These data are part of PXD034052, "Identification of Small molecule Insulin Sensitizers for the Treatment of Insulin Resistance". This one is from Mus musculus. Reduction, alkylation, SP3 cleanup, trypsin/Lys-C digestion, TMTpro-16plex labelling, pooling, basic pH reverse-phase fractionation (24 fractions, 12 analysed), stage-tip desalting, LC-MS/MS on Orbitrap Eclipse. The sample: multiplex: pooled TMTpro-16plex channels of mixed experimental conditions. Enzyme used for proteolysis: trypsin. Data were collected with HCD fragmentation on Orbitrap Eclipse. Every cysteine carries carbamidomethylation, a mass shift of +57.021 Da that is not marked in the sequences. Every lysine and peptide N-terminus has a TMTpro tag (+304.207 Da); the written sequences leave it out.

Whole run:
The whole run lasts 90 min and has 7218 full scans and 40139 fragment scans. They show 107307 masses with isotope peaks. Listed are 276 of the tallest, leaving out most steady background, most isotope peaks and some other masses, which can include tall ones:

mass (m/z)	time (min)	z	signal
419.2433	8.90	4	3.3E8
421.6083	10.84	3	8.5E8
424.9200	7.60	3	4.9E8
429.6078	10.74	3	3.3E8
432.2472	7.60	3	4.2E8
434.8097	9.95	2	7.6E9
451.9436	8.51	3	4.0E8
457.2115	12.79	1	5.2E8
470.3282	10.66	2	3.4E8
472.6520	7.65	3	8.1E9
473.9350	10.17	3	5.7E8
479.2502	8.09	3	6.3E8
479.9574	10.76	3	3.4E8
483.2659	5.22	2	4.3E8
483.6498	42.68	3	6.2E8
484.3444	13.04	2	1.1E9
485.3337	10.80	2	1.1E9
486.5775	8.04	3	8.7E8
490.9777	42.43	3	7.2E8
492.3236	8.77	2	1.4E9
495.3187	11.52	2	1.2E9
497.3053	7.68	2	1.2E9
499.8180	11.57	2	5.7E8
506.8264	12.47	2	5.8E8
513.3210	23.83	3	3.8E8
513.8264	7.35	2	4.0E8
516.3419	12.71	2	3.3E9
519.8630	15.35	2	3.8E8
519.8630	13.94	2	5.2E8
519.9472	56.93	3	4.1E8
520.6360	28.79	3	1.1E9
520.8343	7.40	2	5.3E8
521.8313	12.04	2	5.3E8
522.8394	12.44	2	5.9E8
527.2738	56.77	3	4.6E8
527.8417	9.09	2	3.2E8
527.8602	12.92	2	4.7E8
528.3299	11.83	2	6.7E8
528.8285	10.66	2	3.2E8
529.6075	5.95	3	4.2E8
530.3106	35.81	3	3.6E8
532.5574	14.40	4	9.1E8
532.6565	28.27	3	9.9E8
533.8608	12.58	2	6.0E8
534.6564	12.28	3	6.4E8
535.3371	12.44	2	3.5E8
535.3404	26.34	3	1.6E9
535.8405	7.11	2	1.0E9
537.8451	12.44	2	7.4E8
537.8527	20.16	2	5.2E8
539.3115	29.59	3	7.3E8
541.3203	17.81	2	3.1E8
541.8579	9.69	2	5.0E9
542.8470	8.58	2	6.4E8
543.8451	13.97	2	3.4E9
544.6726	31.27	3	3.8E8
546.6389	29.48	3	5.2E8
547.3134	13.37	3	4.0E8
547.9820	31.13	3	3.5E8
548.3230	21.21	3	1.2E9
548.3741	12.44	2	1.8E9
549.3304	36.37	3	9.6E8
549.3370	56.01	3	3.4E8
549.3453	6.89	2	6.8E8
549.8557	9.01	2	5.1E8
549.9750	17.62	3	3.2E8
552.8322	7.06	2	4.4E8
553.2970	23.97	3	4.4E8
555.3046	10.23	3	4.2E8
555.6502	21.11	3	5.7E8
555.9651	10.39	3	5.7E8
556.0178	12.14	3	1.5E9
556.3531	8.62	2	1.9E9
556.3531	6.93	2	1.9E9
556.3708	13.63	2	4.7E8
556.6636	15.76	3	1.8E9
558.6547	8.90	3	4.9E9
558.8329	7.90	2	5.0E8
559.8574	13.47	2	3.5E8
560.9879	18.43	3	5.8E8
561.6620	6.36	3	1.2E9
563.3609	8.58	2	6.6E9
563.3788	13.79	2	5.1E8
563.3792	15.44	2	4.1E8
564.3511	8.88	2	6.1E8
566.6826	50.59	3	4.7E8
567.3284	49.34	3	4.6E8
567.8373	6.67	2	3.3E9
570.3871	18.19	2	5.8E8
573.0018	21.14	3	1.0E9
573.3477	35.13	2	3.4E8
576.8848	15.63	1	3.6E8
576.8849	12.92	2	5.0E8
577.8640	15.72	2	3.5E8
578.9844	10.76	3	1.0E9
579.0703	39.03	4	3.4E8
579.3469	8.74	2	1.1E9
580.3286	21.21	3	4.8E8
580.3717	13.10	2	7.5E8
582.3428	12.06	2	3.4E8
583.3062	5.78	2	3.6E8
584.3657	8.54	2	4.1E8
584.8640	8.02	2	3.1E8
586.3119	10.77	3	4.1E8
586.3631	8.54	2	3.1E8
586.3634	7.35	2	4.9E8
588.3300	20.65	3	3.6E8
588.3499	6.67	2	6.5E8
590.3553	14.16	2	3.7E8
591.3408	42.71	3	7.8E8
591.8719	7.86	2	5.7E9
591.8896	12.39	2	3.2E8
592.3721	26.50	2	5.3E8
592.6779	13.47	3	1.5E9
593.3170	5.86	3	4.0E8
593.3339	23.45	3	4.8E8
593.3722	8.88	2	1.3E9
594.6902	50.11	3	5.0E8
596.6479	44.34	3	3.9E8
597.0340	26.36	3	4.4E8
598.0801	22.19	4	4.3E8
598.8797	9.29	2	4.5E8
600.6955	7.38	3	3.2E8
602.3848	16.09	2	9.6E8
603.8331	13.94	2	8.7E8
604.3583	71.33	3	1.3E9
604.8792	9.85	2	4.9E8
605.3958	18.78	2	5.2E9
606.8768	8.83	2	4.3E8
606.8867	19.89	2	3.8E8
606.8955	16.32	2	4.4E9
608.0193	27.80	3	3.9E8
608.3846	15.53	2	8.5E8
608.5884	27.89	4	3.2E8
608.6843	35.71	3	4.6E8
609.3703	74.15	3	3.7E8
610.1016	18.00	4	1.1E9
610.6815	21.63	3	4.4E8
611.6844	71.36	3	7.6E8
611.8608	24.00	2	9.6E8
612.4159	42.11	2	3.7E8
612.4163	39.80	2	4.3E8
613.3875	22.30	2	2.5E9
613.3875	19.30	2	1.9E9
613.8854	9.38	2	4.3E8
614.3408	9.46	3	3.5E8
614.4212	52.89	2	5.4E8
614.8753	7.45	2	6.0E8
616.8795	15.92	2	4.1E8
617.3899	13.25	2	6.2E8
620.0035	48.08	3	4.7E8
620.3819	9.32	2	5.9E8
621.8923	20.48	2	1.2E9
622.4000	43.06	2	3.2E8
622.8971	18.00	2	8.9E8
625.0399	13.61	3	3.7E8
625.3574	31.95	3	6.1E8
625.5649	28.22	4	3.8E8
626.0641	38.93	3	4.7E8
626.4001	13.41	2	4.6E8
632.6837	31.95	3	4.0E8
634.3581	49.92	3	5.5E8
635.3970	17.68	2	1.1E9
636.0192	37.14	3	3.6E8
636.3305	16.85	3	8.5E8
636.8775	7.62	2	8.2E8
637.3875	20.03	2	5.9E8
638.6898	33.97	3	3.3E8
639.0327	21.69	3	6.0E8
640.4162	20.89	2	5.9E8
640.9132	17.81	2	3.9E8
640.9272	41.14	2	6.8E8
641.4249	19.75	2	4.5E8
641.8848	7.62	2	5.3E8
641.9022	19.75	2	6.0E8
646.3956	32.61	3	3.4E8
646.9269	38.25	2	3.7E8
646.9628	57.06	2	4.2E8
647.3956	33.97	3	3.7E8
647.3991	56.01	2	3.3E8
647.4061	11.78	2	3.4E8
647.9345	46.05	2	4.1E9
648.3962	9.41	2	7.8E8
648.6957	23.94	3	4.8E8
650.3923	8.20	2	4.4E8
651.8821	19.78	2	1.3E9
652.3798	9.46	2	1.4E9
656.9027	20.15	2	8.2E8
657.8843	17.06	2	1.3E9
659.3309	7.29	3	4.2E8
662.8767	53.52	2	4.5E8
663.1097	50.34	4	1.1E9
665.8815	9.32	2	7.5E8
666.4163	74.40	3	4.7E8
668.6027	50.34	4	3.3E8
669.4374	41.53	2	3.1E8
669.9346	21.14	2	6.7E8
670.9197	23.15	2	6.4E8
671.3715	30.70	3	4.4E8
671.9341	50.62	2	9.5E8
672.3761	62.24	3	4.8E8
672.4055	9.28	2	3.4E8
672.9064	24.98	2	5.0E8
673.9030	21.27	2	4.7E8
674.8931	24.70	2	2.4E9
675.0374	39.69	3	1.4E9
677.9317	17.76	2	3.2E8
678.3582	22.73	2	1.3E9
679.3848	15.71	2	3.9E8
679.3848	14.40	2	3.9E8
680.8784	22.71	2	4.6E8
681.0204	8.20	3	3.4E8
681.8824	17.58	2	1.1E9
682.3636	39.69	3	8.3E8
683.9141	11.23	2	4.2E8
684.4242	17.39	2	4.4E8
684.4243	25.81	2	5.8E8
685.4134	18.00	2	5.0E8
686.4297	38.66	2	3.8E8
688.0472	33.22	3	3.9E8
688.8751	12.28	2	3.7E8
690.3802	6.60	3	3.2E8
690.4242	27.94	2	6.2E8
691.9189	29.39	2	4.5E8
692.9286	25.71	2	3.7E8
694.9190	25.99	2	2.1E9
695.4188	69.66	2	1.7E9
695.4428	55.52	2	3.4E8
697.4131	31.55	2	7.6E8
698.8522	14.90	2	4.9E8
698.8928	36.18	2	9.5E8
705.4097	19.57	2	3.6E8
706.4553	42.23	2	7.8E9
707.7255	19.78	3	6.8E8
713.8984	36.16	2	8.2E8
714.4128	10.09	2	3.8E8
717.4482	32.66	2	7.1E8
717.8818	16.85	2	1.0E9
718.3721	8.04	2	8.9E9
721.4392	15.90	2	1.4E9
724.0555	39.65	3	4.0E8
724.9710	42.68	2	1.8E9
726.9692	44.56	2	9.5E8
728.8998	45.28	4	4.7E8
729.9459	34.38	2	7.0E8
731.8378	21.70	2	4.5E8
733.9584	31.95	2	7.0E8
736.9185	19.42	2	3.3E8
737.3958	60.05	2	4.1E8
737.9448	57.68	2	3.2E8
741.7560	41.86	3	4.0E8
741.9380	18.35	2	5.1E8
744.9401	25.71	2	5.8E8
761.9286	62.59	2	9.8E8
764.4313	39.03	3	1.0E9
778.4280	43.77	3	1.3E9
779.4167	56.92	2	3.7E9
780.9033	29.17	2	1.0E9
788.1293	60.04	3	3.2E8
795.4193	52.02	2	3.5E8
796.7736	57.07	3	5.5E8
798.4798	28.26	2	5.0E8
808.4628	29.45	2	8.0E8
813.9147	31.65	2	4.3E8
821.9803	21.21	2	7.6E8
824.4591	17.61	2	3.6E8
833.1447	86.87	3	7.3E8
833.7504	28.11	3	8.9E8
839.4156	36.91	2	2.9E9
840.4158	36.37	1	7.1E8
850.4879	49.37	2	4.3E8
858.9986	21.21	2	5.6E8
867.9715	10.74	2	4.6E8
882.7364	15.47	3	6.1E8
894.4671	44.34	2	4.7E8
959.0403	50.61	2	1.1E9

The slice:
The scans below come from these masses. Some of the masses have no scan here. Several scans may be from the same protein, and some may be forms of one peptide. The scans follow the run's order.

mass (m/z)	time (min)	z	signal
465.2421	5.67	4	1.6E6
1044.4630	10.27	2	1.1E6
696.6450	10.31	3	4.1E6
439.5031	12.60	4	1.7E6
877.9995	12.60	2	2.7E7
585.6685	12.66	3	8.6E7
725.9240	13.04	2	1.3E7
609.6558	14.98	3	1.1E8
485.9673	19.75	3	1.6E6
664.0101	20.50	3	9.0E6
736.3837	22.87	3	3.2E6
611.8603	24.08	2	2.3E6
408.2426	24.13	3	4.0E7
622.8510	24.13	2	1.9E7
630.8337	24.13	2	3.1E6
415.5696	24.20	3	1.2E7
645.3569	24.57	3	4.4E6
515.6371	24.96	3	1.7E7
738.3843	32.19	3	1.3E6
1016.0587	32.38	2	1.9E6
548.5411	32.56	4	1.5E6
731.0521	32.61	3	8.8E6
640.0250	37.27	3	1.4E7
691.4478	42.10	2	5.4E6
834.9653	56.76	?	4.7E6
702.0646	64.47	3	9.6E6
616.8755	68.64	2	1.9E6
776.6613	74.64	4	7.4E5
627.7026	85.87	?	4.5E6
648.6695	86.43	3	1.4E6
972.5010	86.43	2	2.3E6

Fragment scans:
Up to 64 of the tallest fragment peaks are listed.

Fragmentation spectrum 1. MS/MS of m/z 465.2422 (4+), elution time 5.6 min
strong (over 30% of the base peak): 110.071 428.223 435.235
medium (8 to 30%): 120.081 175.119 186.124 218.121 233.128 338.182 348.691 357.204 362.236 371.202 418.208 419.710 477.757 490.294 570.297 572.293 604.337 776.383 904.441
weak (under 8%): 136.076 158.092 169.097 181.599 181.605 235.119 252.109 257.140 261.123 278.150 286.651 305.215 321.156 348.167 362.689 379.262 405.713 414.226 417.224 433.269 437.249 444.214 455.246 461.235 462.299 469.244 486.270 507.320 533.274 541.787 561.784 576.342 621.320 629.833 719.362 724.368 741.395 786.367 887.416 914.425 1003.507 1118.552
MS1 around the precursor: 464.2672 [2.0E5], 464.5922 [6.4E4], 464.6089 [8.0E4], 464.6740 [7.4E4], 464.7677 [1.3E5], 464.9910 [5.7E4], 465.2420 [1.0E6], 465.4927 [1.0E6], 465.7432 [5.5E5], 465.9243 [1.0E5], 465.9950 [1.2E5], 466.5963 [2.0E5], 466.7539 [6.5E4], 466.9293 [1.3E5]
Likeliest peptide: GQNHNVQGFHPYR
Match confidence: high, 99%
Source protein: DAZ-associated protein 1 (Dazap1, Q9JII5)
Interpreted peaks: 110.071 is imm H, 120.081 is imm F, 136.076 is imm Y, 158.092 is y1-NH3, 175.119 is y1, 218.121 is y3++, 233.128 is int PY-CO, 235.119 is int HP, 252.109 is int NH, 261.123 is int PY, 286.651 is y4++, 305.215 is intact tag, 321.156 is y2-NH3, 338.182 is y2, 362.236 is b1, 362.689 is b4-NH3++, 371.202 is b4++, 417.224 is y3-H2O, 418.208 is y3-NH3, 419.710 is b5-NH3++, 428.223 is b5++, 435.235 is y3, 444.214 is y7-NH3++, 462.299 is a2, 469.244 is b6-NH3++, 477.757 is b6++, 490.294 is b2, 533.274 is b7-NH3++, 541.787 is b7++, 561.784 is b8-NH3++, 570.297 is b8++, 572.293 is y4, 576.342 is a3, 604.337 is b3, 719.362 is y5, 724.368 is b4-NH3, 741.395 is b4, 776.383 is y6, 887.416 is y7-NH3, 904.441 is y7, 1003.507 is y8

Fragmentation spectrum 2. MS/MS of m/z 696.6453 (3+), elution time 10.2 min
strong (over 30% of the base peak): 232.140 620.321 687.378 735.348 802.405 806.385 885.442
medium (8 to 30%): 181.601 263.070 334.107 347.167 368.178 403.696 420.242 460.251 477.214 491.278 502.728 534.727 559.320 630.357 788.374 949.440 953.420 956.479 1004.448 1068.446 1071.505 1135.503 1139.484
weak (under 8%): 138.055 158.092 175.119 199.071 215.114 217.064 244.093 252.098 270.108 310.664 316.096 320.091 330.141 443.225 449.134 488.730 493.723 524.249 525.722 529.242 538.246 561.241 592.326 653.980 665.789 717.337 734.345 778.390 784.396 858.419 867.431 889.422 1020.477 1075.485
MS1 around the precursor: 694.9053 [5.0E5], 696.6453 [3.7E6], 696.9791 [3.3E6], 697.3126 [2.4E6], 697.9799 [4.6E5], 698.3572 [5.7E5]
Likeliest peptide: DAEDAM[+15.9949]DAM[+15.9949]DGAVLDGR
Match confidence: high, 99%
Source protein: Serine/arginine-rich splicing factor 2 (Srsf2, Q62093)
Interpreted peaks: 158.092 is y1-NH3, 175.119 is y1, 215.114 is y2-NH3, 232.140 is y2, 244.093 is int DGA, 263.070 is int M[+15.9949]D, 320.091 is int M[+15.9949]DG, 330.141 is y3-NH3, 334.107 is int DAM[+15.9949], 347.167 is y3, 420.242 is b1, 443.225 is y4-NH3, 449.134 is int DAM[+15.9949]D, 460.251 is y4, 491.278 is b2, 559.320 is y5, 592.326 is a3, 620.321 is b3, 630.357 is y6, 687.378 is y7, 717.337 is b4-H2O, 735.348 is b4, 778.390 is a5, 784.396 is y8-H2O, 788.374 is b5-H2O, 802.405 is y8, 806.385 is b5, 885.442 is y9-CH4SO, 889.422 is b6-CH4SO, 949.440 is y9, 953.420 is b6, 956.479 is y10-CH4SO, 1004.448 is b7-CH4SO, 1020.477 is y10, 1068.446 is b7, 1071.505 is y11-CH4SO, 1075.485 is b8-CH4SO, 1135.503 is y11, 1139.484 is b8

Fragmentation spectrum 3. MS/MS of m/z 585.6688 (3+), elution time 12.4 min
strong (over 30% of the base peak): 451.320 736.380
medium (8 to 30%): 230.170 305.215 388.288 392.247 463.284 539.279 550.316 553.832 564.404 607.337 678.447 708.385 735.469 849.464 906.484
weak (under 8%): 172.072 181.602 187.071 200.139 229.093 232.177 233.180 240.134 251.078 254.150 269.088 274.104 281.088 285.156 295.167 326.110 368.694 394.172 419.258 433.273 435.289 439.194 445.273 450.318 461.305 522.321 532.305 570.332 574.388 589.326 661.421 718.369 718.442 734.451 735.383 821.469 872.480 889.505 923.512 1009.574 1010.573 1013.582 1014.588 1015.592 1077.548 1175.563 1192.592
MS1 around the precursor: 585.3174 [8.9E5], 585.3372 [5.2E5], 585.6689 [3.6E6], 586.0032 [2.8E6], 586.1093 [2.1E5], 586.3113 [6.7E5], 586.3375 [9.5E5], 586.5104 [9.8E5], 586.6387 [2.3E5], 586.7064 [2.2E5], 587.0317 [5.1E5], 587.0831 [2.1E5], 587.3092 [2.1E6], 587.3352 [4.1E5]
Likeliest peptide: SASGELGNGNIK
Match confidence: high, 99%
Source protein: Proliferating cell nuclear antigen (Pcna, P17918)
Interpreted peaks: 172.072 is int GN, 187.071 is int GE, 229.093 is int GNG, 274.104 is int SGE, 285.156 is int LGN, 305.215 is intact tag, 392.247 is b1, 435.289 is a2, 445.273 is b2-H2O, 451.320 is y1, 463.284 is b2, 522.321 is a3, 532.305 is b3-H2O, 550.316 is b3, 564.404 is y2, 589.326 is b4-H2O, 607.337 is b4, 661.421 is y3-NH3, 678.447 is y3, 708.385 is a5, 718.369 is b5-H2O, 718.442 is y4-NH3, 735.469 is y4, 736.380 is b5, 821.469 is a6, 849.464 is b6, 889.505 is y6-NH3, 906.484 is b7, 1077.548 is b9

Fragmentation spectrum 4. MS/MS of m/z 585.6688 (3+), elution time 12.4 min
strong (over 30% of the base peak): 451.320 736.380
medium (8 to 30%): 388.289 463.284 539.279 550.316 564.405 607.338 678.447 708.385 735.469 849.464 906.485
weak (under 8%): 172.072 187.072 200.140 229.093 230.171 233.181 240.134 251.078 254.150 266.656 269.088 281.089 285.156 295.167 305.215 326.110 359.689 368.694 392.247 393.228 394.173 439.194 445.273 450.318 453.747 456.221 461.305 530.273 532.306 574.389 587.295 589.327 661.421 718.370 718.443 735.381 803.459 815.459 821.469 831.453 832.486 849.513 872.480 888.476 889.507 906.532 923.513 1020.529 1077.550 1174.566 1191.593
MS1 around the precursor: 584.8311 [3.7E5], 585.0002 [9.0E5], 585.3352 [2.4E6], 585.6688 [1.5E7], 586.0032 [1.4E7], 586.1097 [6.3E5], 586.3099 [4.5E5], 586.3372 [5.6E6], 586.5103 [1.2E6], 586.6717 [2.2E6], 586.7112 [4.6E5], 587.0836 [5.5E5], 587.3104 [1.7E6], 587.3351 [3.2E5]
Same precursor as scan 3 and at about the same time. Recurring here: scan 3's b5, b6, b7, b9, y1, y2, y3 and y4.
Likeliest peptide: SASGELGNGNIK
Match confidence: high, 99%
Source protein: Proliferating cell nuclear antigen (Pcna, P17918)
Interpreted peaks: 172.072 is int GN, 187.072 is int GE, 229.093 is int GNG, 285.156 is int LGN, 305.215 is intact tag, 392.247 is b1, 445.273 is b2-H2O, 451.320 is y1, 463.284 is b2, 532.306 is b3-H2O, 550.316 is b3, 564.405 is y2, 589.327 is b4-H2O, 607.338 is b4, 661.421 is y3-NH3, 678.447 is y3, 708.385 is a5, 718.370 is b5-H2O, 718.443 is y4-NH3, 735.469 is y4, 736.380 is b5, 821.469 is a6, 831.453 is b6-H2O, 832.486 is y5-NH3, 849.464 is b6, 849.513 is y5, 888.476 is b7-H2O, 889.507 is y6-NH3, 906.485 is b7, 906.532 is y6, 1020.529 is b8, 1077.550 is b9, 1174.566 is b10-NH3, 1191.593 is b10

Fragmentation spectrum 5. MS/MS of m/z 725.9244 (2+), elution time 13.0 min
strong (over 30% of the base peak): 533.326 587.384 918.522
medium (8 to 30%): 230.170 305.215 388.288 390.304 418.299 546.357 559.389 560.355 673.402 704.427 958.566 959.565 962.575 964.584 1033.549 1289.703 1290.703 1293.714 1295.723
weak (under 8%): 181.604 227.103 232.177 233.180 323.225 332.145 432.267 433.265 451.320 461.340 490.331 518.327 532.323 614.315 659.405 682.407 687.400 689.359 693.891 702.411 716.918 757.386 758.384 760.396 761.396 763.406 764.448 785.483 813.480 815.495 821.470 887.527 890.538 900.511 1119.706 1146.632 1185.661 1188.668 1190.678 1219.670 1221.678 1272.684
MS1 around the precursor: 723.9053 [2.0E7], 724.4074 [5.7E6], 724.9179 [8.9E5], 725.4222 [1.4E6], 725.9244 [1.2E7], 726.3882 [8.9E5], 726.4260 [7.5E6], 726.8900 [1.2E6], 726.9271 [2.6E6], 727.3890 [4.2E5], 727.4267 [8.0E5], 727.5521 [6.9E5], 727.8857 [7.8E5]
Likeliest peptide: LDPGKPES
Match confidence: high, 99%
Source protein: LRP chaperone MESD (Mesd, Q9ERE7)
Interpreted peaks: 227.103 is int PE, 305.215 is intact tag, 332.145 is y3, 390.304 is a1, 418.299 is b1, 490.331 is int GK, 533.326 is b2, 560.355 is b5++, 587.384 is int PGK, 659.405 is a4, 673.402 is b7++, 687.400 is b4, 702.411 is int DPGK, 716.918 is precursor-H2O++, 764.448 is y4, 813.480 is int PGKPE, 821.470 is y5, 900.511 is y6-H2O, 918.522 is y6, 1033.549 is y7, 1119.706 is b5

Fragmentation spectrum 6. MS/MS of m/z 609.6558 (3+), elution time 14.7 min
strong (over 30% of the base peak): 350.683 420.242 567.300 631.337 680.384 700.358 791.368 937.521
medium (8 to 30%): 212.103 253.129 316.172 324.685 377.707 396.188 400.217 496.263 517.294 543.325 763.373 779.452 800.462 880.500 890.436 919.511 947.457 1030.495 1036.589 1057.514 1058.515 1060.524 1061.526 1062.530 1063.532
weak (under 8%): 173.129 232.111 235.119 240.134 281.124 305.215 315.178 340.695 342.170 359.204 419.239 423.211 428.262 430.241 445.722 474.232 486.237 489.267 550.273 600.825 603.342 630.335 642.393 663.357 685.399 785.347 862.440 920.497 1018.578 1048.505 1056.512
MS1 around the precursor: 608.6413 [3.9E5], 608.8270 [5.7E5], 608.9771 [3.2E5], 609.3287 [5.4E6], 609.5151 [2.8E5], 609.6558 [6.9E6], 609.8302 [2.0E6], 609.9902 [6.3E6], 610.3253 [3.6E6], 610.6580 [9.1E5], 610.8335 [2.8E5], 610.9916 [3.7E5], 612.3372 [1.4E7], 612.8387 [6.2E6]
Likeliest peptide: DPNCVGTVLASRPH
Match confidence: high, 99%
Source protein: DAZ-associated protein 1 (Dazap1, Q9JII5)
Interpreted peaks: 212.103 is int PN, 235.119 is y2-H2O, 253.129 is y2, 305.215 is intact tag, 315.178 is int ASR, 340.695 is y6++, 420.242 is b1, 428.262 is int LASR, 496.263 is y4, 517.294 is b2, 550.273 is y5-NH3, 567.300 is y5, 603.342 is a3, 631.337 is b3, 663.357 is y6-NH3, 680.384 is y6, 763.373 is a4, 779.452 is y7, 791.368 is b4, 862.440 is a5, 880.500 is y8, 890.436 is b5, 919.511 is y9-H2O, 920.497 is y9-NH3, 937.521 is y9, 947.457 is b6, 1018.578 is y10-H2O, 1030.495 is b7-H2O, 1036.589 is y10, 1048.505 is b7

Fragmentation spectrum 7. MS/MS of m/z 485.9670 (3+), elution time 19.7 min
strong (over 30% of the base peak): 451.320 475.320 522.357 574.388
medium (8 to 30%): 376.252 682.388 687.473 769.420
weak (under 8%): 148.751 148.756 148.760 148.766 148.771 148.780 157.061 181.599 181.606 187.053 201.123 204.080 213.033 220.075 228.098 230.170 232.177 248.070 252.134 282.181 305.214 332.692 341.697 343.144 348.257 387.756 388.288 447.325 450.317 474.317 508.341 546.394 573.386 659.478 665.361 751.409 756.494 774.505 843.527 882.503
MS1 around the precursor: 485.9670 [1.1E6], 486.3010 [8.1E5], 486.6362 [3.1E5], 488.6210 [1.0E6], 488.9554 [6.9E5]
Likeliest peptide: AVVISCAK
Match confidence: high, 99%
Source protein: Proliferating cell nuclear antigen (Pcna, P17918)
Interpreted peaks: 201.123 is int IS, 220.075 is int SC-CO, 248.070 is int SC, 305.214 is intact tag, 341.697 is y3++, 348.257 is a1, 376.252 is b1, 447.325 is a2, 451.320 is y1, 475.320 is b2, 522.357 is y2, 546.394 is a3, 574.388 is b3, 659.478 is a4, 665.361 is y3-NH3, 682.388 is y3, 687.473 is b4, 751.409 is y4-H2O, 756.494 is b5-H2O, 769.420 is y4, 774.505 is b5, 882.503 is y5

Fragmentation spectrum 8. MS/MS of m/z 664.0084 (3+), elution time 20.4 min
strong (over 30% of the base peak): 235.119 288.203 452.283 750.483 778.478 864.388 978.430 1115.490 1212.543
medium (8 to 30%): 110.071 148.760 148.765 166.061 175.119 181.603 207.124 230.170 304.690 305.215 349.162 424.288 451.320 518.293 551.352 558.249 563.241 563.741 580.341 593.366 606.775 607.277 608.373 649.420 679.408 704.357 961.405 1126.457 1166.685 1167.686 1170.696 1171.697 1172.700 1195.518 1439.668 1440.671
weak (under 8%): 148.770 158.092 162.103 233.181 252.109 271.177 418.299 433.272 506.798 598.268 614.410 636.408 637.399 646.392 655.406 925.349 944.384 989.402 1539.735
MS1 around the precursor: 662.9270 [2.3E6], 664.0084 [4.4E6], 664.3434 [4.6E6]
Likeliest peptide: FVGGIPHNCGETELR
Match confidence: high, 99%
Source protein: DAZ-associated protein 1 (Dazap1, Q9JII5)
Interpreted peaks: 110.071 is imm H, 158.092 is y1-NH3, 175.119 is y1, 207.124 is int PH-CO, 235.119 is int PH, 252.109 is int HN, 271.177 is y2-NH3, 288.203 is y2, 305.215 is intact tag, 349.162 is int PHN, 424.288 is a1, 452.283 is b1, 506.798 is b7++, 518.293 is y4, 551.352 is b2, 558.249 is y9++, 598.268 is y10-NH3++, 606.775 is y10++, 607.277 is y10++ iso1, 608.373 is b3, 704.357 is y6, 750.483 is a5, 778.478 is b5, 864.388 is y7, 961.405 is y8-NH3, 978.430 is y8, 1115.490 is y9, 1195.518 is y10-NH3, 1212.543 is y10, 1439.668 is y13, 1440.671 is y13 iso1

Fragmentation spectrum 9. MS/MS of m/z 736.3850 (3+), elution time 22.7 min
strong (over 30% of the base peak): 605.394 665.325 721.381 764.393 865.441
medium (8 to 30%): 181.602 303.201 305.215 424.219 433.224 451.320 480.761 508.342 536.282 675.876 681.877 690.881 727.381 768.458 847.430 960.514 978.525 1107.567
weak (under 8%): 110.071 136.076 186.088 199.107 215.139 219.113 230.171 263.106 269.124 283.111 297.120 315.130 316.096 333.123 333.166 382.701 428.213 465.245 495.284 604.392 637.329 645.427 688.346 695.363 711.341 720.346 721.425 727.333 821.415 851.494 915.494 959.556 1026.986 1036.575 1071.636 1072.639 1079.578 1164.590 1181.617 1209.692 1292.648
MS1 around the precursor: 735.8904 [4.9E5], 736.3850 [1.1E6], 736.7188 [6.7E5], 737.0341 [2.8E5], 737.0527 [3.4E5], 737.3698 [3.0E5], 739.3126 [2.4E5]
Likeliest peptide: CAEVTLEGQM[+15.9949]YPGK
Match confidence: high, 99%
Source protein: LRP chaperone MESD (Mesd, Q9ERE7)
Interpreted peaks: 136.076 is imm Y, 186.088 is int GQ, 215.139 is int TL, 297.120 is int EGQ-H2O, 303.201 is y3++, 305.215 is intact tag, 315.130 is int EGQ, 333.123 is int GQM[+15.9949], 428.213 is int LEGQ, 451.320 is y1, 465.245 is b1, 508.342 is y2, 536.282 is b2, 605.394 is y3, 637.329 is a3, 665.325 is b3, 764.393 is b4, 768.458 is y4, 847.430 is b5-H2O, 851.494 is y5-CH4SO, 865.441 is b5, 915.494 is y5, 960.514 is b6-H2O, 978.525 is b6, 1036.575 is y7-CH4SO, 1079.578 is a7, 1107.567 is b7, 1164.590 is b8, 1292.648 is b9

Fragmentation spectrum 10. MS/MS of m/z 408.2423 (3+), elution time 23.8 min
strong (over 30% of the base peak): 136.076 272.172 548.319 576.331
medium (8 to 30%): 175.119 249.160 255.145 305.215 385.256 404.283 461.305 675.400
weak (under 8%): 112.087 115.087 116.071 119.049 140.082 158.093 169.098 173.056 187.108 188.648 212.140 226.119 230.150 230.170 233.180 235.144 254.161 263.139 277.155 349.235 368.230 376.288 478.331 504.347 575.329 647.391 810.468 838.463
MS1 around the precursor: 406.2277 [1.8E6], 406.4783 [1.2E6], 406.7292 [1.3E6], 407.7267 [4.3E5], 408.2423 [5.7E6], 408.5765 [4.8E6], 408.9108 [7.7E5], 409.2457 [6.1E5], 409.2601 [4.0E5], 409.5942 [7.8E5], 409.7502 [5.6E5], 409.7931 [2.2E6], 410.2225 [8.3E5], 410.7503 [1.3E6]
Likeliest peptide: VGDVYIPR
Match confidence: high, 99%
Source protein: Serine/arginine-rich splicing factor 2 (Srsf2, Q62093)
Interpreted peaks: 112.087 is imm R-NH3, 136.076 is imm Y, 158.093 is y1-NH3, 173.056 is int GD, 175.119 is y1, 235.144 is int VY-CO, 249.160 is int YI-CO, 254.161 is y2-H2O, 255.145 is y2-NH3, 263.139 is int VY, 272.172 is y2, 277.155 is int YI, 305.215 is intact tag, 368.230 is y3-NH3, 376.288 is a1, 385.256 is y3, 404.283 is b1, 461.305 is b2, 548.319 is y4, 576.331 is b3, 647.391 is y5, 675.400 is b4, 810.468 is a5, 838.463 is b5

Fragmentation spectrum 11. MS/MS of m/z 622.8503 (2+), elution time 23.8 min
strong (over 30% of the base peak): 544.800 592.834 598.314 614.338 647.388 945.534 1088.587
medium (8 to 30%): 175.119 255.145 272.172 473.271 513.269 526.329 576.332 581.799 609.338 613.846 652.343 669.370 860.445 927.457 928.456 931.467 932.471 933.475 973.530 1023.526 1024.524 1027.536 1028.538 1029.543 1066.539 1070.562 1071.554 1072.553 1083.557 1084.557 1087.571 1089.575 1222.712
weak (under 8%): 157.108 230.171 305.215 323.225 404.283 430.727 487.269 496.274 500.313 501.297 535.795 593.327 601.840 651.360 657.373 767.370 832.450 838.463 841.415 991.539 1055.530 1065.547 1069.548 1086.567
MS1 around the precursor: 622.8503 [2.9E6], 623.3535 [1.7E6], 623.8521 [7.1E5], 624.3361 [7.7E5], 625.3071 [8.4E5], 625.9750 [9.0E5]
Relative to scan 10, this peptide measures about 21.98 Da heavier. Recurring here: scan 10's b1, y1, y2 and y5. Shifted by that mass: scan 10's b3 to 598.314, b5 to 860.445.
Likeliest peptide: VGDVYIPR with a sodium ion in place of a proton (+21.982 Da); the site is not settled
Match confidence: fairly high, 90%
Source protein: Serine/arginine-rich splicing factor 2 (Srsf2, Q62093)
Interpreted peaks: 157.108 is y1-H2O, 175.119 is y1, 255.145 is y2-NH3, 272.172 is y2, 305.215 is intact tag, 404.283 is b1, 598.314 is b3, 613.846 is precursor-H2O++, 614.338 is precursor-NH3++, 647.388 is y5, 767.370 is y6-NH3, 832.450 is a5, 841.415 is y7, 860.445 is b5, 945.534 is a6, 973.530 is b6

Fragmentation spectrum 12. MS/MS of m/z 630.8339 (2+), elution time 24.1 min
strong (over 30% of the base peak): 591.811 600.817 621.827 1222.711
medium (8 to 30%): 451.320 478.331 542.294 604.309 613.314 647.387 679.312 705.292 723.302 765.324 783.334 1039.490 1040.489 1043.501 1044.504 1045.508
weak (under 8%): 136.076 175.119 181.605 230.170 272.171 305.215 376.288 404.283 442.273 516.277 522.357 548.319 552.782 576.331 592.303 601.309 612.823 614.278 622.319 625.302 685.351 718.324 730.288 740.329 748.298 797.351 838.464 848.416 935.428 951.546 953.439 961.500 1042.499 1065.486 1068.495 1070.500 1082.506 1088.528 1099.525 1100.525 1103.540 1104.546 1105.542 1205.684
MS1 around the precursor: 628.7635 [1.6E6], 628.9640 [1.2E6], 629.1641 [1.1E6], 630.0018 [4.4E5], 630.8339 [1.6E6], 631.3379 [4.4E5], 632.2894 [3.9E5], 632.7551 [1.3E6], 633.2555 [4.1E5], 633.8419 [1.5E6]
Likeliest peptide: VGDVYIPR and a calcium ion in place of two protons (+37.947 Da), position not fixed by the fragments
Match confidence: low, 40%
Source protein: Serine/arginine-rich splicing factor 2 (Srsf2, Q62093), if the peptide is right
Interpreted peaks: 136.076 is imm Y, 175.119 is y1, 272.171 is y2, 305.215 is intact tag, 376.288 is a1, 404.283 is b1, 548.319 is y4, 614.278 is b3, 621.827 is precursor-H2O++, 622.319 is precursor-NH3++, 647.387 is y5, 783.334 is y6-NH3

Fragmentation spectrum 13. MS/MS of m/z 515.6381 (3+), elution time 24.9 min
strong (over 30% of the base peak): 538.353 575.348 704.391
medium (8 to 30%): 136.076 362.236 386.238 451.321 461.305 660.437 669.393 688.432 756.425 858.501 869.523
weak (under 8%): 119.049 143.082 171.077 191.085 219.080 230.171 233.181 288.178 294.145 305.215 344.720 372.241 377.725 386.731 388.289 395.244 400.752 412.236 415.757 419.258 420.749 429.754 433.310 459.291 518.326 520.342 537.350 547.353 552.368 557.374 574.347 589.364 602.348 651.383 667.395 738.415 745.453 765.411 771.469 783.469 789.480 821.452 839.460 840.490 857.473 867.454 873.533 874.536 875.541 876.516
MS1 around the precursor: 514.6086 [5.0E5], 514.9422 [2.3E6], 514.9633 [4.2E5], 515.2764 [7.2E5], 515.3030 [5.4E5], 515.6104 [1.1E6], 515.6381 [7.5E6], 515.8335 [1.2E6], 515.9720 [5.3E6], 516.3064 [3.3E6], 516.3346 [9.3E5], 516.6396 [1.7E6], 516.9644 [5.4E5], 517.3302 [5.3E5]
Likeliest peptide: GVNLTSMSK
Match confidence: high, 99%
Source protein: Proliferating cell nuclear antigen (Pcna, P17918)
Interpreted peaks: 191.085 is int SM-CO, 219.080 is int SM, 305.215 is intact tag, 362.236 is b1, 433.310 is a2, 451.321 is y1, 461.305 is b2, 520.342 is y2-H2O, 538.353 is y2, 547.353 is a3, 575.348 is b3, 651.383 is y3-H2O, 660.437 is a4, 669.393 is y3, 688.432 is b4, 738.415 is y4-H2O, 756.425 is y4, 771.469 is b5-H2O, 789.480 is b5, 839.460 is y5-H2O, 857.473 is y5, 858.501 is b6-H2O, 876.516 is b6

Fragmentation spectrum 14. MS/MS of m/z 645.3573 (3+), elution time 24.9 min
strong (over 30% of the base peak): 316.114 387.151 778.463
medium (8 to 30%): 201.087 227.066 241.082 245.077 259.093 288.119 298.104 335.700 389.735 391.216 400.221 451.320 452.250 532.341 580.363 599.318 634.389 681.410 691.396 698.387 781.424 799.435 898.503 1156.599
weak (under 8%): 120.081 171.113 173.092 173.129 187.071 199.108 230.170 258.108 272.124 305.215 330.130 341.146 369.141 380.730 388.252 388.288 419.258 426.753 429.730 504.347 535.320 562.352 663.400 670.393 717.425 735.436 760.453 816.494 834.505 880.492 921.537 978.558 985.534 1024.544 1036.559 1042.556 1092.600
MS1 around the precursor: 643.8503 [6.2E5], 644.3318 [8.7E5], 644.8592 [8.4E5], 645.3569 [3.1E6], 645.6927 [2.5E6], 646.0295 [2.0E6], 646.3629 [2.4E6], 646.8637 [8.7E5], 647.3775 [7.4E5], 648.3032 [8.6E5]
Likeliest peptide: M[+15.9949]FVTVSGNPTEK
Match confidence: high, 99%
Source protein: LRP chaperone MESD (Mesd, Q9ERE7)
Interpreted peaks: 120.081 is imm F, 171.113 is int PT-CO, 199.108 is int PT, 305.215 is intact tag, 380.730 is y4-H2O++, 389.735 is y4++, 451.320 is y1, 452.250 is b1, 535.320 is b2-CH4SO, 562.352 is y2-H2O, 580.363 is y2, 599.318 is b2, 634.389 is b3-CH4SO, 663.400 is y3-H2O, 670.393 is a3, 681.410 is y3, 698.387 is b3, 735.436 is b4-CH4SO, 760.453 is y4-H2O, 778.463 is y4, 781.424 is b4-H2O, 799.435 is b4, 834.505 is b5-CH4SO, 880.492 is b5-H2O, 898.503 is b5, 921.537 is b6-CH4SO, 978.558 is b7-CH4SO, 985.534 is b6, 1024.544 is b7-H2O, 1036.559 is y7, 1042.556 is b7, 1092.600 is b8-CH4SO, 1156.599 is b8

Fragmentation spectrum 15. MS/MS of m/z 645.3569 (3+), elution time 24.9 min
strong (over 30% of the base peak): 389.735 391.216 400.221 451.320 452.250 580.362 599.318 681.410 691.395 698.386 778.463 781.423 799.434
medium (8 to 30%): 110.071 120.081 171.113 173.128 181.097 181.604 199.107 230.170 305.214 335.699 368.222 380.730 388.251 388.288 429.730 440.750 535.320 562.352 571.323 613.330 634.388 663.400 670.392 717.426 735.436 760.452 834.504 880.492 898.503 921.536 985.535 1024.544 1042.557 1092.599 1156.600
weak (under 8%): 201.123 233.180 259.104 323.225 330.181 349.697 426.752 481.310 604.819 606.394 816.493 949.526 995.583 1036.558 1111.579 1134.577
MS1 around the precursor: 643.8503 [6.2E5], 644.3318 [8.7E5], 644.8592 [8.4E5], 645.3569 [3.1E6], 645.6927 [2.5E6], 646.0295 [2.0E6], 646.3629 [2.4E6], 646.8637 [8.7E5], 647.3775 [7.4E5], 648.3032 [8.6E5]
The same precursor as scan 14 and at about the same time. The peaks in common include scan 14's b7, b8, y1, y2, y3, y4, y4++ and y7.
Likeliest peptide: M[+15.9949]FVTVSGNPTEK
Match confidence: high, 99%
Source protein: LRP chaperone MESD (Mesd, Q9ERE7)
Interpreted peaks: 120.081 is imm F, 171.113 is int PT-CO, 173.128 is int VT-CO, 181.097 is int PT-H2O, 199.107 is int PT, 201.123 is int VT, 259.104 is int SGN, 305.214 is intact tag, 380.730 is y4-H2O++, 389.735 is y4++, 451.320 is y1, 452.250 is b1, 535.320 is b2-CH4SO, 562.352 is y2-H2O, 571.323 is a2, 580.362 is y2, 599.318 is b2, 634.388 is b3-CH4SO, 663.400 is y3-H2O, 670.392 is a3, 681.410 is y3, 698.386 is b3, 735.436 is b4-CH4SO, 760.452 is y4-H2O, 778.463 is y4, 781.423 is b4-H2O, 799.434 is b4, 834.504 is b5-CH4SO, 880.492 is b5-H2O, 898.503 is b5, 921.536 is b6-CH4SO, 949.526 is y6, 985.535 is b6, 1024.544 is b7-H2O, 1036.558 is y7, 1042.557 is b7, 1092.599 is b8-CH4SO, 1156.600 is b8

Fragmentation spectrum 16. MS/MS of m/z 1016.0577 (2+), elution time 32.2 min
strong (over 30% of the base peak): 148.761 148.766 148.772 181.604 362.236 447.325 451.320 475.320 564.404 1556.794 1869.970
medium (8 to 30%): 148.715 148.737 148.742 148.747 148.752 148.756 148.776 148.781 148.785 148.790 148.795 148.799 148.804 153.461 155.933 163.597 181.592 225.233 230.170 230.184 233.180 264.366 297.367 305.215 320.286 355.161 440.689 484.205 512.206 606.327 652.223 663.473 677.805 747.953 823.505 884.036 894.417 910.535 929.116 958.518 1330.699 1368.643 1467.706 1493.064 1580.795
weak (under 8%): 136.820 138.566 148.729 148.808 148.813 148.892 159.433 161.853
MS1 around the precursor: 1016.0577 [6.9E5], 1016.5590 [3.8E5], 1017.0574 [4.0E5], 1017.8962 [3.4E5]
Likeliest peptide: GIPEQEYSCVIK
Match confidence: high, 99%
Source protein: Proliferating cell nuclear antigen (Pcna, P17918)
Interpreted peaks: 305.215 is intact tag, 355.161 is int PEQ, 362.236 is b1, 447.325 is a2, 451.320 is y1, 475.320 is b2, 484.205 is int PEQE, 564.404 is y2, 663.473 is y3, 823.505 is y4, 910.535 is y5, 958.518 is b6, 1330.699 is y8, 1368.643 is b9, 1467.706 is b10, 1556.794 is y10, 1580.795 is b11

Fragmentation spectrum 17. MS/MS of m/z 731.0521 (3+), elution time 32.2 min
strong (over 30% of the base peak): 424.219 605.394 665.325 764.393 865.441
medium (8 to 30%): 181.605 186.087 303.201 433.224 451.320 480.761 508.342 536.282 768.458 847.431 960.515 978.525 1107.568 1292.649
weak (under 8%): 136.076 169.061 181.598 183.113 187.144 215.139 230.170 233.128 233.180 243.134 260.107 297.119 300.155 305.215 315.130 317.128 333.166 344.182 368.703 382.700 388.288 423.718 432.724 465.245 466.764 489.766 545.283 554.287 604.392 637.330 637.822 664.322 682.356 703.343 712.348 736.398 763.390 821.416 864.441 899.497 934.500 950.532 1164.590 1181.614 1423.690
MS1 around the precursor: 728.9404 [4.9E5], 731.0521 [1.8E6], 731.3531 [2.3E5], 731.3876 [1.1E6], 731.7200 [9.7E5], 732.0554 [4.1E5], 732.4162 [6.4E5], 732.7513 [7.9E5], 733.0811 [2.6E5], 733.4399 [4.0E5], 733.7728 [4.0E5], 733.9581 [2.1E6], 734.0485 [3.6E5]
Compared with scan 9, this peptide measures about 16.00 Da lighter. Shared peaks include scan 9's b7, b8, b9, y1, y2, y3, y3++ and y4. Shifted by that mass: that scan's y5 to 899.497.
Likeliest peptide: CAEVTLEGQMYPGK
Match confidence: high, 99%
Source protein: LRP chaperone MESD (Mesd, Q9ERE7)
Interpreted peaks: 136.076 is imm Y, 186.087 is int GQ, 187.144 is int TL-CO, 215.139 is int TL, 243.134 is int LE, 260.107 is int QM, 297.119 is int EGQ-H2O, 300.155 is int AEV, 303.201 is y3++, 305.215 is intact tag, 315.130 is int EGQ, 317.128 is int GQM, 344.182 is int TLE, 451.320 is y1, 465.245 is b1, 508.342 is y2, 536.282 is b2, 605.394 is y3, 637.330 is a3, 665.325 is b3, 736.398 is a4, 764.393 is b4, 768.458 is y4, 847.431 is b5-H2O, 865.441 is b5, 899.497 is y5, 950.532 is a6, 960.515 is b6-H2O, 978.525 is b6, 1107.568 is b7, 1164.590 is b8, 1292.649 is b9, 1423.690 is b10

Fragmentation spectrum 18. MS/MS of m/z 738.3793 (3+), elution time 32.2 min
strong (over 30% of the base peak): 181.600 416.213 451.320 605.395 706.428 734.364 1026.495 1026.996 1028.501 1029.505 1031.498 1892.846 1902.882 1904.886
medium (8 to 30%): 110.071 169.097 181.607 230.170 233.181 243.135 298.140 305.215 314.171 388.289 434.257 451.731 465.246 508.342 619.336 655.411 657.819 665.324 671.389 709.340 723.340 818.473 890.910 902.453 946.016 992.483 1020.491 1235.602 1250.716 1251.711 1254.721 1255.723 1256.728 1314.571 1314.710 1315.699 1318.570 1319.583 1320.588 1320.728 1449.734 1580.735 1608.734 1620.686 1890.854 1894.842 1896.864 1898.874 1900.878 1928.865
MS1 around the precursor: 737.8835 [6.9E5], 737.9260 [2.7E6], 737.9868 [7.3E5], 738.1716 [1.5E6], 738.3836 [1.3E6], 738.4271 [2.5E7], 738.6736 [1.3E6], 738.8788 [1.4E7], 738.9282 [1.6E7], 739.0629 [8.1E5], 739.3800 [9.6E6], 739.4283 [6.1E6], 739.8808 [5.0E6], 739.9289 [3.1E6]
Likeliest peptide: CAEVTLEGQMYPGK plus a sodium ion in place of a proton (+21.982 Da), site not determined
Match confidence: low, 40%
Source protein: LRP chaperone MESD (Mesd, Q9ERE7), if the peptide is right
Interpreted peaks: 305.215 is intact tag, 451.320 is y1, 465.246 is b1, 508.342 is y2, 605.395 is y3, 665.324 is b3, 1235.602 is y8, 1449.734 is y10, 1580.735 is a11, 1608.734 is b11

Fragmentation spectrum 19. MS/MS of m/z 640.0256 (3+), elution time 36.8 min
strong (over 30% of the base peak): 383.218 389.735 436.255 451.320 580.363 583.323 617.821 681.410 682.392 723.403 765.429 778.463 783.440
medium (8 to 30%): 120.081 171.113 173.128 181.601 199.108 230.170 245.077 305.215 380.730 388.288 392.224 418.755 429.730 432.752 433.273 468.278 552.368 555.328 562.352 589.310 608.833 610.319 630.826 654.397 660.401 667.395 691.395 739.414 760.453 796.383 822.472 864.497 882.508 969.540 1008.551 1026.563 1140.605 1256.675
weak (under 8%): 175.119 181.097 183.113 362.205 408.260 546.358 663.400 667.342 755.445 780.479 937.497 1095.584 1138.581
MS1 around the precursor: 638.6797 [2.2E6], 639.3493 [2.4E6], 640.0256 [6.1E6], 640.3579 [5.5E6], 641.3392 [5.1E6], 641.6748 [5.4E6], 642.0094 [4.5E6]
Against scan 15, the neutral mass is about 15.99 Da lighter. Shared peaks include that scan's y1, y2, y3, y4 and y4++. Moved by the same mass: scan 15's b1 to 436.255, b2 to 583.323, b3 to 682.392, b4 to 783.440, b5 to 882.508.
Likeliest peptide: MFVTVSGNPTEK
Match confidence: high, 99%
Source protein: LRP chaperone MESD (Mesd, Q9ERE7)
Interpreted peaks: 120.081 is imm F, 171.113 is int PT-CO, 181.097 is int PT-H2O, 199.108 is int PT, 305.215 is intact tag, 380.730 is y4-H2O++, 389.735 is y4++, 408.260 is a1, 436.255 is b1, 451.320 is y1, 555.328 is a2, 562.352 is y2-H2O, 580.363 is y2, 583.323 is b2, 654.397 is a3, 663.400 is y3-H2O, 681.410 is y3, 682.392 is b3, 755.445 is a4, 760.453 is y4-H2O, 765.429 is b4-H2O, 778.463 is y4, 783.440 is b4, 864.497 is b5-H2O, 882.508 is b5, 969.540 is b6, 1008.551 is b7-H2O, 1026.563 is b7, 1140.605 is b8

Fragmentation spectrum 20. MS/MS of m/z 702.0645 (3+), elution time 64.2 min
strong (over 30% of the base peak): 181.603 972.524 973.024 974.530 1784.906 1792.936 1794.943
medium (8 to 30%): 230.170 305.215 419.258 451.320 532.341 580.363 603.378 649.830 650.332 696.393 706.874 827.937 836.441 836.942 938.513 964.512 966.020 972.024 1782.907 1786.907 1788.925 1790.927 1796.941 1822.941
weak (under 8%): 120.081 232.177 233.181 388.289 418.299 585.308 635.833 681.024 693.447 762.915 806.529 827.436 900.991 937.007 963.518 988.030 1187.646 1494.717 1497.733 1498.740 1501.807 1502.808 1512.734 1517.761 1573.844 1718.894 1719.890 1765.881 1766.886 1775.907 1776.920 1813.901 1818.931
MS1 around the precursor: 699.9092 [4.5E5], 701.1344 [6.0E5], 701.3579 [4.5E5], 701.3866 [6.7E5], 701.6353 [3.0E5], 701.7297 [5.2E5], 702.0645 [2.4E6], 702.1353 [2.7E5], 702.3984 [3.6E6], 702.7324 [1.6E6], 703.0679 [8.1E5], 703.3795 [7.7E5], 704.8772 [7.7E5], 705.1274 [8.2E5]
Likeliest peptide: NLANTVTEEILEK with a sodium ion in place of a proton (+21.982 Da); the site is not settled
Match confidence: low, 40%
Source protein: Heterogeneous nuclear ribonucleoprotein Q (Syncrip, Q7TMK9), if the peptide is right
Interpreted peaks: 305.215 is intact tag, 419.258 is b1, 451.320 is y1, 532.341 is b2, 580.363 is y2, 603.378 is b3, 693.447 is y3, 696.393 is precursor-NH3+++, 806.529 is y4, 1187.646 is y7, 1501.807 is y10, 1502.808 is y10 iso1

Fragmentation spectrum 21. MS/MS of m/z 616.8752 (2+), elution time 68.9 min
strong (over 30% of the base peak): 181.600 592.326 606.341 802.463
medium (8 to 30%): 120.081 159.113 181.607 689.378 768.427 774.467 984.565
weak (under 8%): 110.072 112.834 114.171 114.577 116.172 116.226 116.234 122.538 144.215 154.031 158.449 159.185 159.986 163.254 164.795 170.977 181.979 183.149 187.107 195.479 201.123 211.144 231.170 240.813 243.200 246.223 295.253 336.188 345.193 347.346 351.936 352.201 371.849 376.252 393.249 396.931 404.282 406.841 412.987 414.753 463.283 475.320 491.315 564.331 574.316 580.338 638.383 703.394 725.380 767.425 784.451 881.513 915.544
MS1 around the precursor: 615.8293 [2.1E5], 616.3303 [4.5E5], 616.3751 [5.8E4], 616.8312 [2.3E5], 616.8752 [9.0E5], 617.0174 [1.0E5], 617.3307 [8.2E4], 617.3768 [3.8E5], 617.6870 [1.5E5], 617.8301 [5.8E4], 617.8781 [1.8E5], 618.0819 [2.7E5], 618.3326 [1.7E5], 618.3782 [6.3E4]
Likeliest peptide: ASEPILSVL
Match confidence: high, 99%
Source protein: Phosphatidylinositol 5-phosphate 4-kinase type-2 beta (Pip4k2b, Q80XI4)
Interpreted peaks: 231.170 is y2, 376.252 is b1, 463.283 is b2, 564.331 is a3, 574.316 is b3-H2O, 592.326 is b3, 689.378 is b4, 774.467 is a5, 784.451 is b5-H2O, 802.463 is b5, 915.544 is b6, 984.565 is b7-H2O

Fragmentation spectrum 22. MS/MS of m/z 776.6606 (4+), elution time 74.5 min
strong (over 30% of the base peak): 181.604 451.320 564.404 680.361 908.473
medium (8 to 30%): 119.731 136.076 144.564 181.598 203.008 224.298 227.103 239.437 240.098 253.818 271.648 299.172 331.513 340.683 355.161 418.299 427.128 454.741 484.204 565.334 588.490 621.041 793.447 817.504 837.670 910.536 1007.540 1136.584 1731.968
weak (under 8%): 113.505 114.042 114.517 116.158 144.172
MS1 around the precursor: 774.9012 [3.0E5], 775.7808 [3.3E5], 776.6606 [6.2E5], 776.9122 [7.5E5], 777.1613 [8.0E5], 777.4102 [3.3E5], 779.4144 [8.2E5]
Against scan 16, this peptide measures about 1072.51 Da heavier. The peaks in common include scan 16's y1, y2 and y5.
Likeliest peptide: LM[+15.9949]DLDVEQLGIPEQEYSCVIK
Match confidence: high, 99%
Source protein: Proliferating cell nuclear antigen (Pcna, P17918)
Interpreted peaks: 136.076 is imm Y, 227.103 is int PE, 299.172 is int QLG, 355.161 is int PEQ, 418.299 is b1, 451.320 is y1, 484.204 is int PEQE, 564.404 is y2, 565.334 is b2, 680.361 is b3, 793.447 is b4, 908.473 is b5, 910.536 is y5, 1007.540 is b6, 1136.584 is b7

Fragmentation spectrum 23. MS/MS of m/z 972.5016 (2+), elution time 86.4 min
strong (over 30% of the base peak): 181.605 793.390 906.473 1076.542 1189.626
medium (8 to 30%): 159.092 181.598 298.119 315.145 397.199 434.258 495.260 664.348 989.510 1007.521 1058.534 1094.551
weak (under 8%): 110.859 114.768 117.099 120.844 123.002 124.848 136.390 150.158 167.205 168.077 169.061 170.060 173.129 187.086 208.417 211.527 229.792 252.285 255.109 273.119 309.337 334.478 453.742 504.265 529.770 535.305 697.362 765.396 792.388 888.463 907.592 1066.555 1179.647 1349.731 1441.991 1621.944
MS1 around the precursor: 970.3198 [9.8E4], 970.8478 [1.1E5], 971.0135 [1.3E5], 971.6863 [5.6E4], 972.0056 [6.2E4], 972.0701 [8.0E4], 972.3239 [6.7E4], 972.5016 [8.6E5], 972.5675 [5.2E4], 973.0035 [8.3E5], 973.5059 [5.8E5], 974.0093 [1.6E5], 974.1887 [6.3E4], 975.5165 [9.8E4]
Likeliest peptide: ETEEITSLWQGSLF
Match confidence: high, 99%
Source protein: LRP chaperone MESD (Mesd, Q9ERE7)
Interpreted peaks: 159.092 is imm W, 255.109 is int QGS-H2O, 273.119 is int QGS, 315.145 is int WQ, 434.258 is b1, 535.305 is b2, 664.348 is b3, 765.396 is a4, 793.390 is b4, 888.463 is b5-H2O, 906.473 is b5, 989.510 is b6-H2O, 1007.521 is b6, 1066.555 is a7, 1076.542 is b7-H2O, 1094.551 is b7, 1189.626 is b8-H2O

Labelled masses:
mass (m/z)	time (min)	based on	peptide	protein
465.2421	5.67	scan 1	GQNHNVQGFHPYR	Dazap1
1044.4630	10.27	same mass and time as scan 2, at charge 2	DAEDAM[+15.9949]DAM[+15.9949]DGAVLDGR	Srsf2
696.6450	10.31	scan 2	DAEDAM[+15.9949]DAM[+15.9949]DGAVLDGR	Srsf2
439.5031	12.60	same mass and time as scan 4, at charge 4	SASGELGNGNIK	Pcna
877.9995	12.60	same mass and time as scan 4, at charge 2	SASGELGNGNIK	Pcna
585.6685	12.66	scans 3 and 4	SASGELGNGNIK	Pcna
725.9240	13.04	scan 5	LDPGKPES	Mesd
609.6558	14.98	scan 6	DPNCVGTVLASRPH	Dazap1
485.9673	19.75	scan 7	AVVISCAK	Pcna
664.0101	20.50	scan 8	FVGGIPHNCGETELR	Dazap1
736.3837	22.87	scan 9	CAEVTLEGQM[+15.9949]YPGK	Mesd
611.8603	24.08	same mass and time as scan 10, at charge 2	VGDVYIPR	Srsf2
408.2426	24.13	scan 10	VGDVYIPR	Srsf2
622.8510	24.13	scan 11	VGDVYIPR with a sodium ion in place of a proton (+21.982 Da) (unlocalised)	Srsf2
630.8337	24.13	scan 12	VGDVYIPR and a calcium ion in place of two protons (+37.947 Da), position not fixed by the fragments (only a guess)	Srsf2, if the peptide is right
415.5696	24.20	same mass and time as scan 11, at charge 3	VGDVYIPR with a sodium ion in place of a proton (+21.982 Da) (unlocalised)	Srsf2
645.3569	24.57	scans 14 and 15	M[+15.9949]FVTVSGNPTEK	Mesd
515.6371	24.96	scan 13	GVNLTSMSK	Pcna
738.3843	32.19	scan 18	CAEVTLEGQMYPGK + a sodium ion in place of a proton (+21.982 Da) (site open) (only a guess)	Mesd, if the peptide is right
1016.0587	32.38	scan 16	GIPEQEYSCVIK	Pcna
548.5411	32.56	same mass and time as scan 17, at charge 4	CAEVTLEGQMYPGK	Mesd
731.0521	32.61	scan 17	CAEVTLEGQMYPGK	Mesd
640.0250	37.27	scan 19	MFVTVSGNPTEK	Mesd
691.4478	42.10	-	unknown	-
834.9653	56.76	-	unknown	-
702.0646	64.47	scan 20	NLANTVTEEILEK and a sodium ion in place of a proton (+21.982 Da), position not fixed by the fragments (only a guess)	Syncrip, if the peptide is right
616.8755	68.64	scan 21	ASEPILSVL	Pip4k2b
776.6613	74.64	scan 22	LM[+15.9949]DLDVEQLGIPEQEYSCVIK	Pcna
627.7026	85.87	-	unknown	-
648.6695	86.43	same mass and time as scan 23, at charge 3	ETEEITSLWQGSLF	Mesd
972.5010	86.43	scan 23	ETEEITSLWQGSLF	Mesd

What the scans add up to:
- Scans 1, 6 and 8: 3 peptides of DAZ-associated protein 1 (Dazap1, Q9JII5). These scans cover residues 60-73, 116-130 and 393-405 of its 406 residues.
- Scans 2, 10 and 11: 2 peptides of Serine/arginine-rich splicing factor 2 (Srsf2, Q62093). These scans cover residues 40-47 and 67-83 of its 221 residues. Scan 12 may belong here too.
- Scans 3, 4, 7, 13, 16 and 22: 5 peptides of Proliferating cell nuclear antigen (Pcna, P17918). These scans cover residues 69-77, 118-138, 157-164 and 170-181 of its 261 residues.
- Scans 5, 9, 14, 15, 17, 19 and 23: 4 peptides of LRP chaperone MESD (Mesd, Q9ERE7). These scans cover residues 87-94, 107-132 and 171-184 of its 224 residues. Scan 18 may belong here too.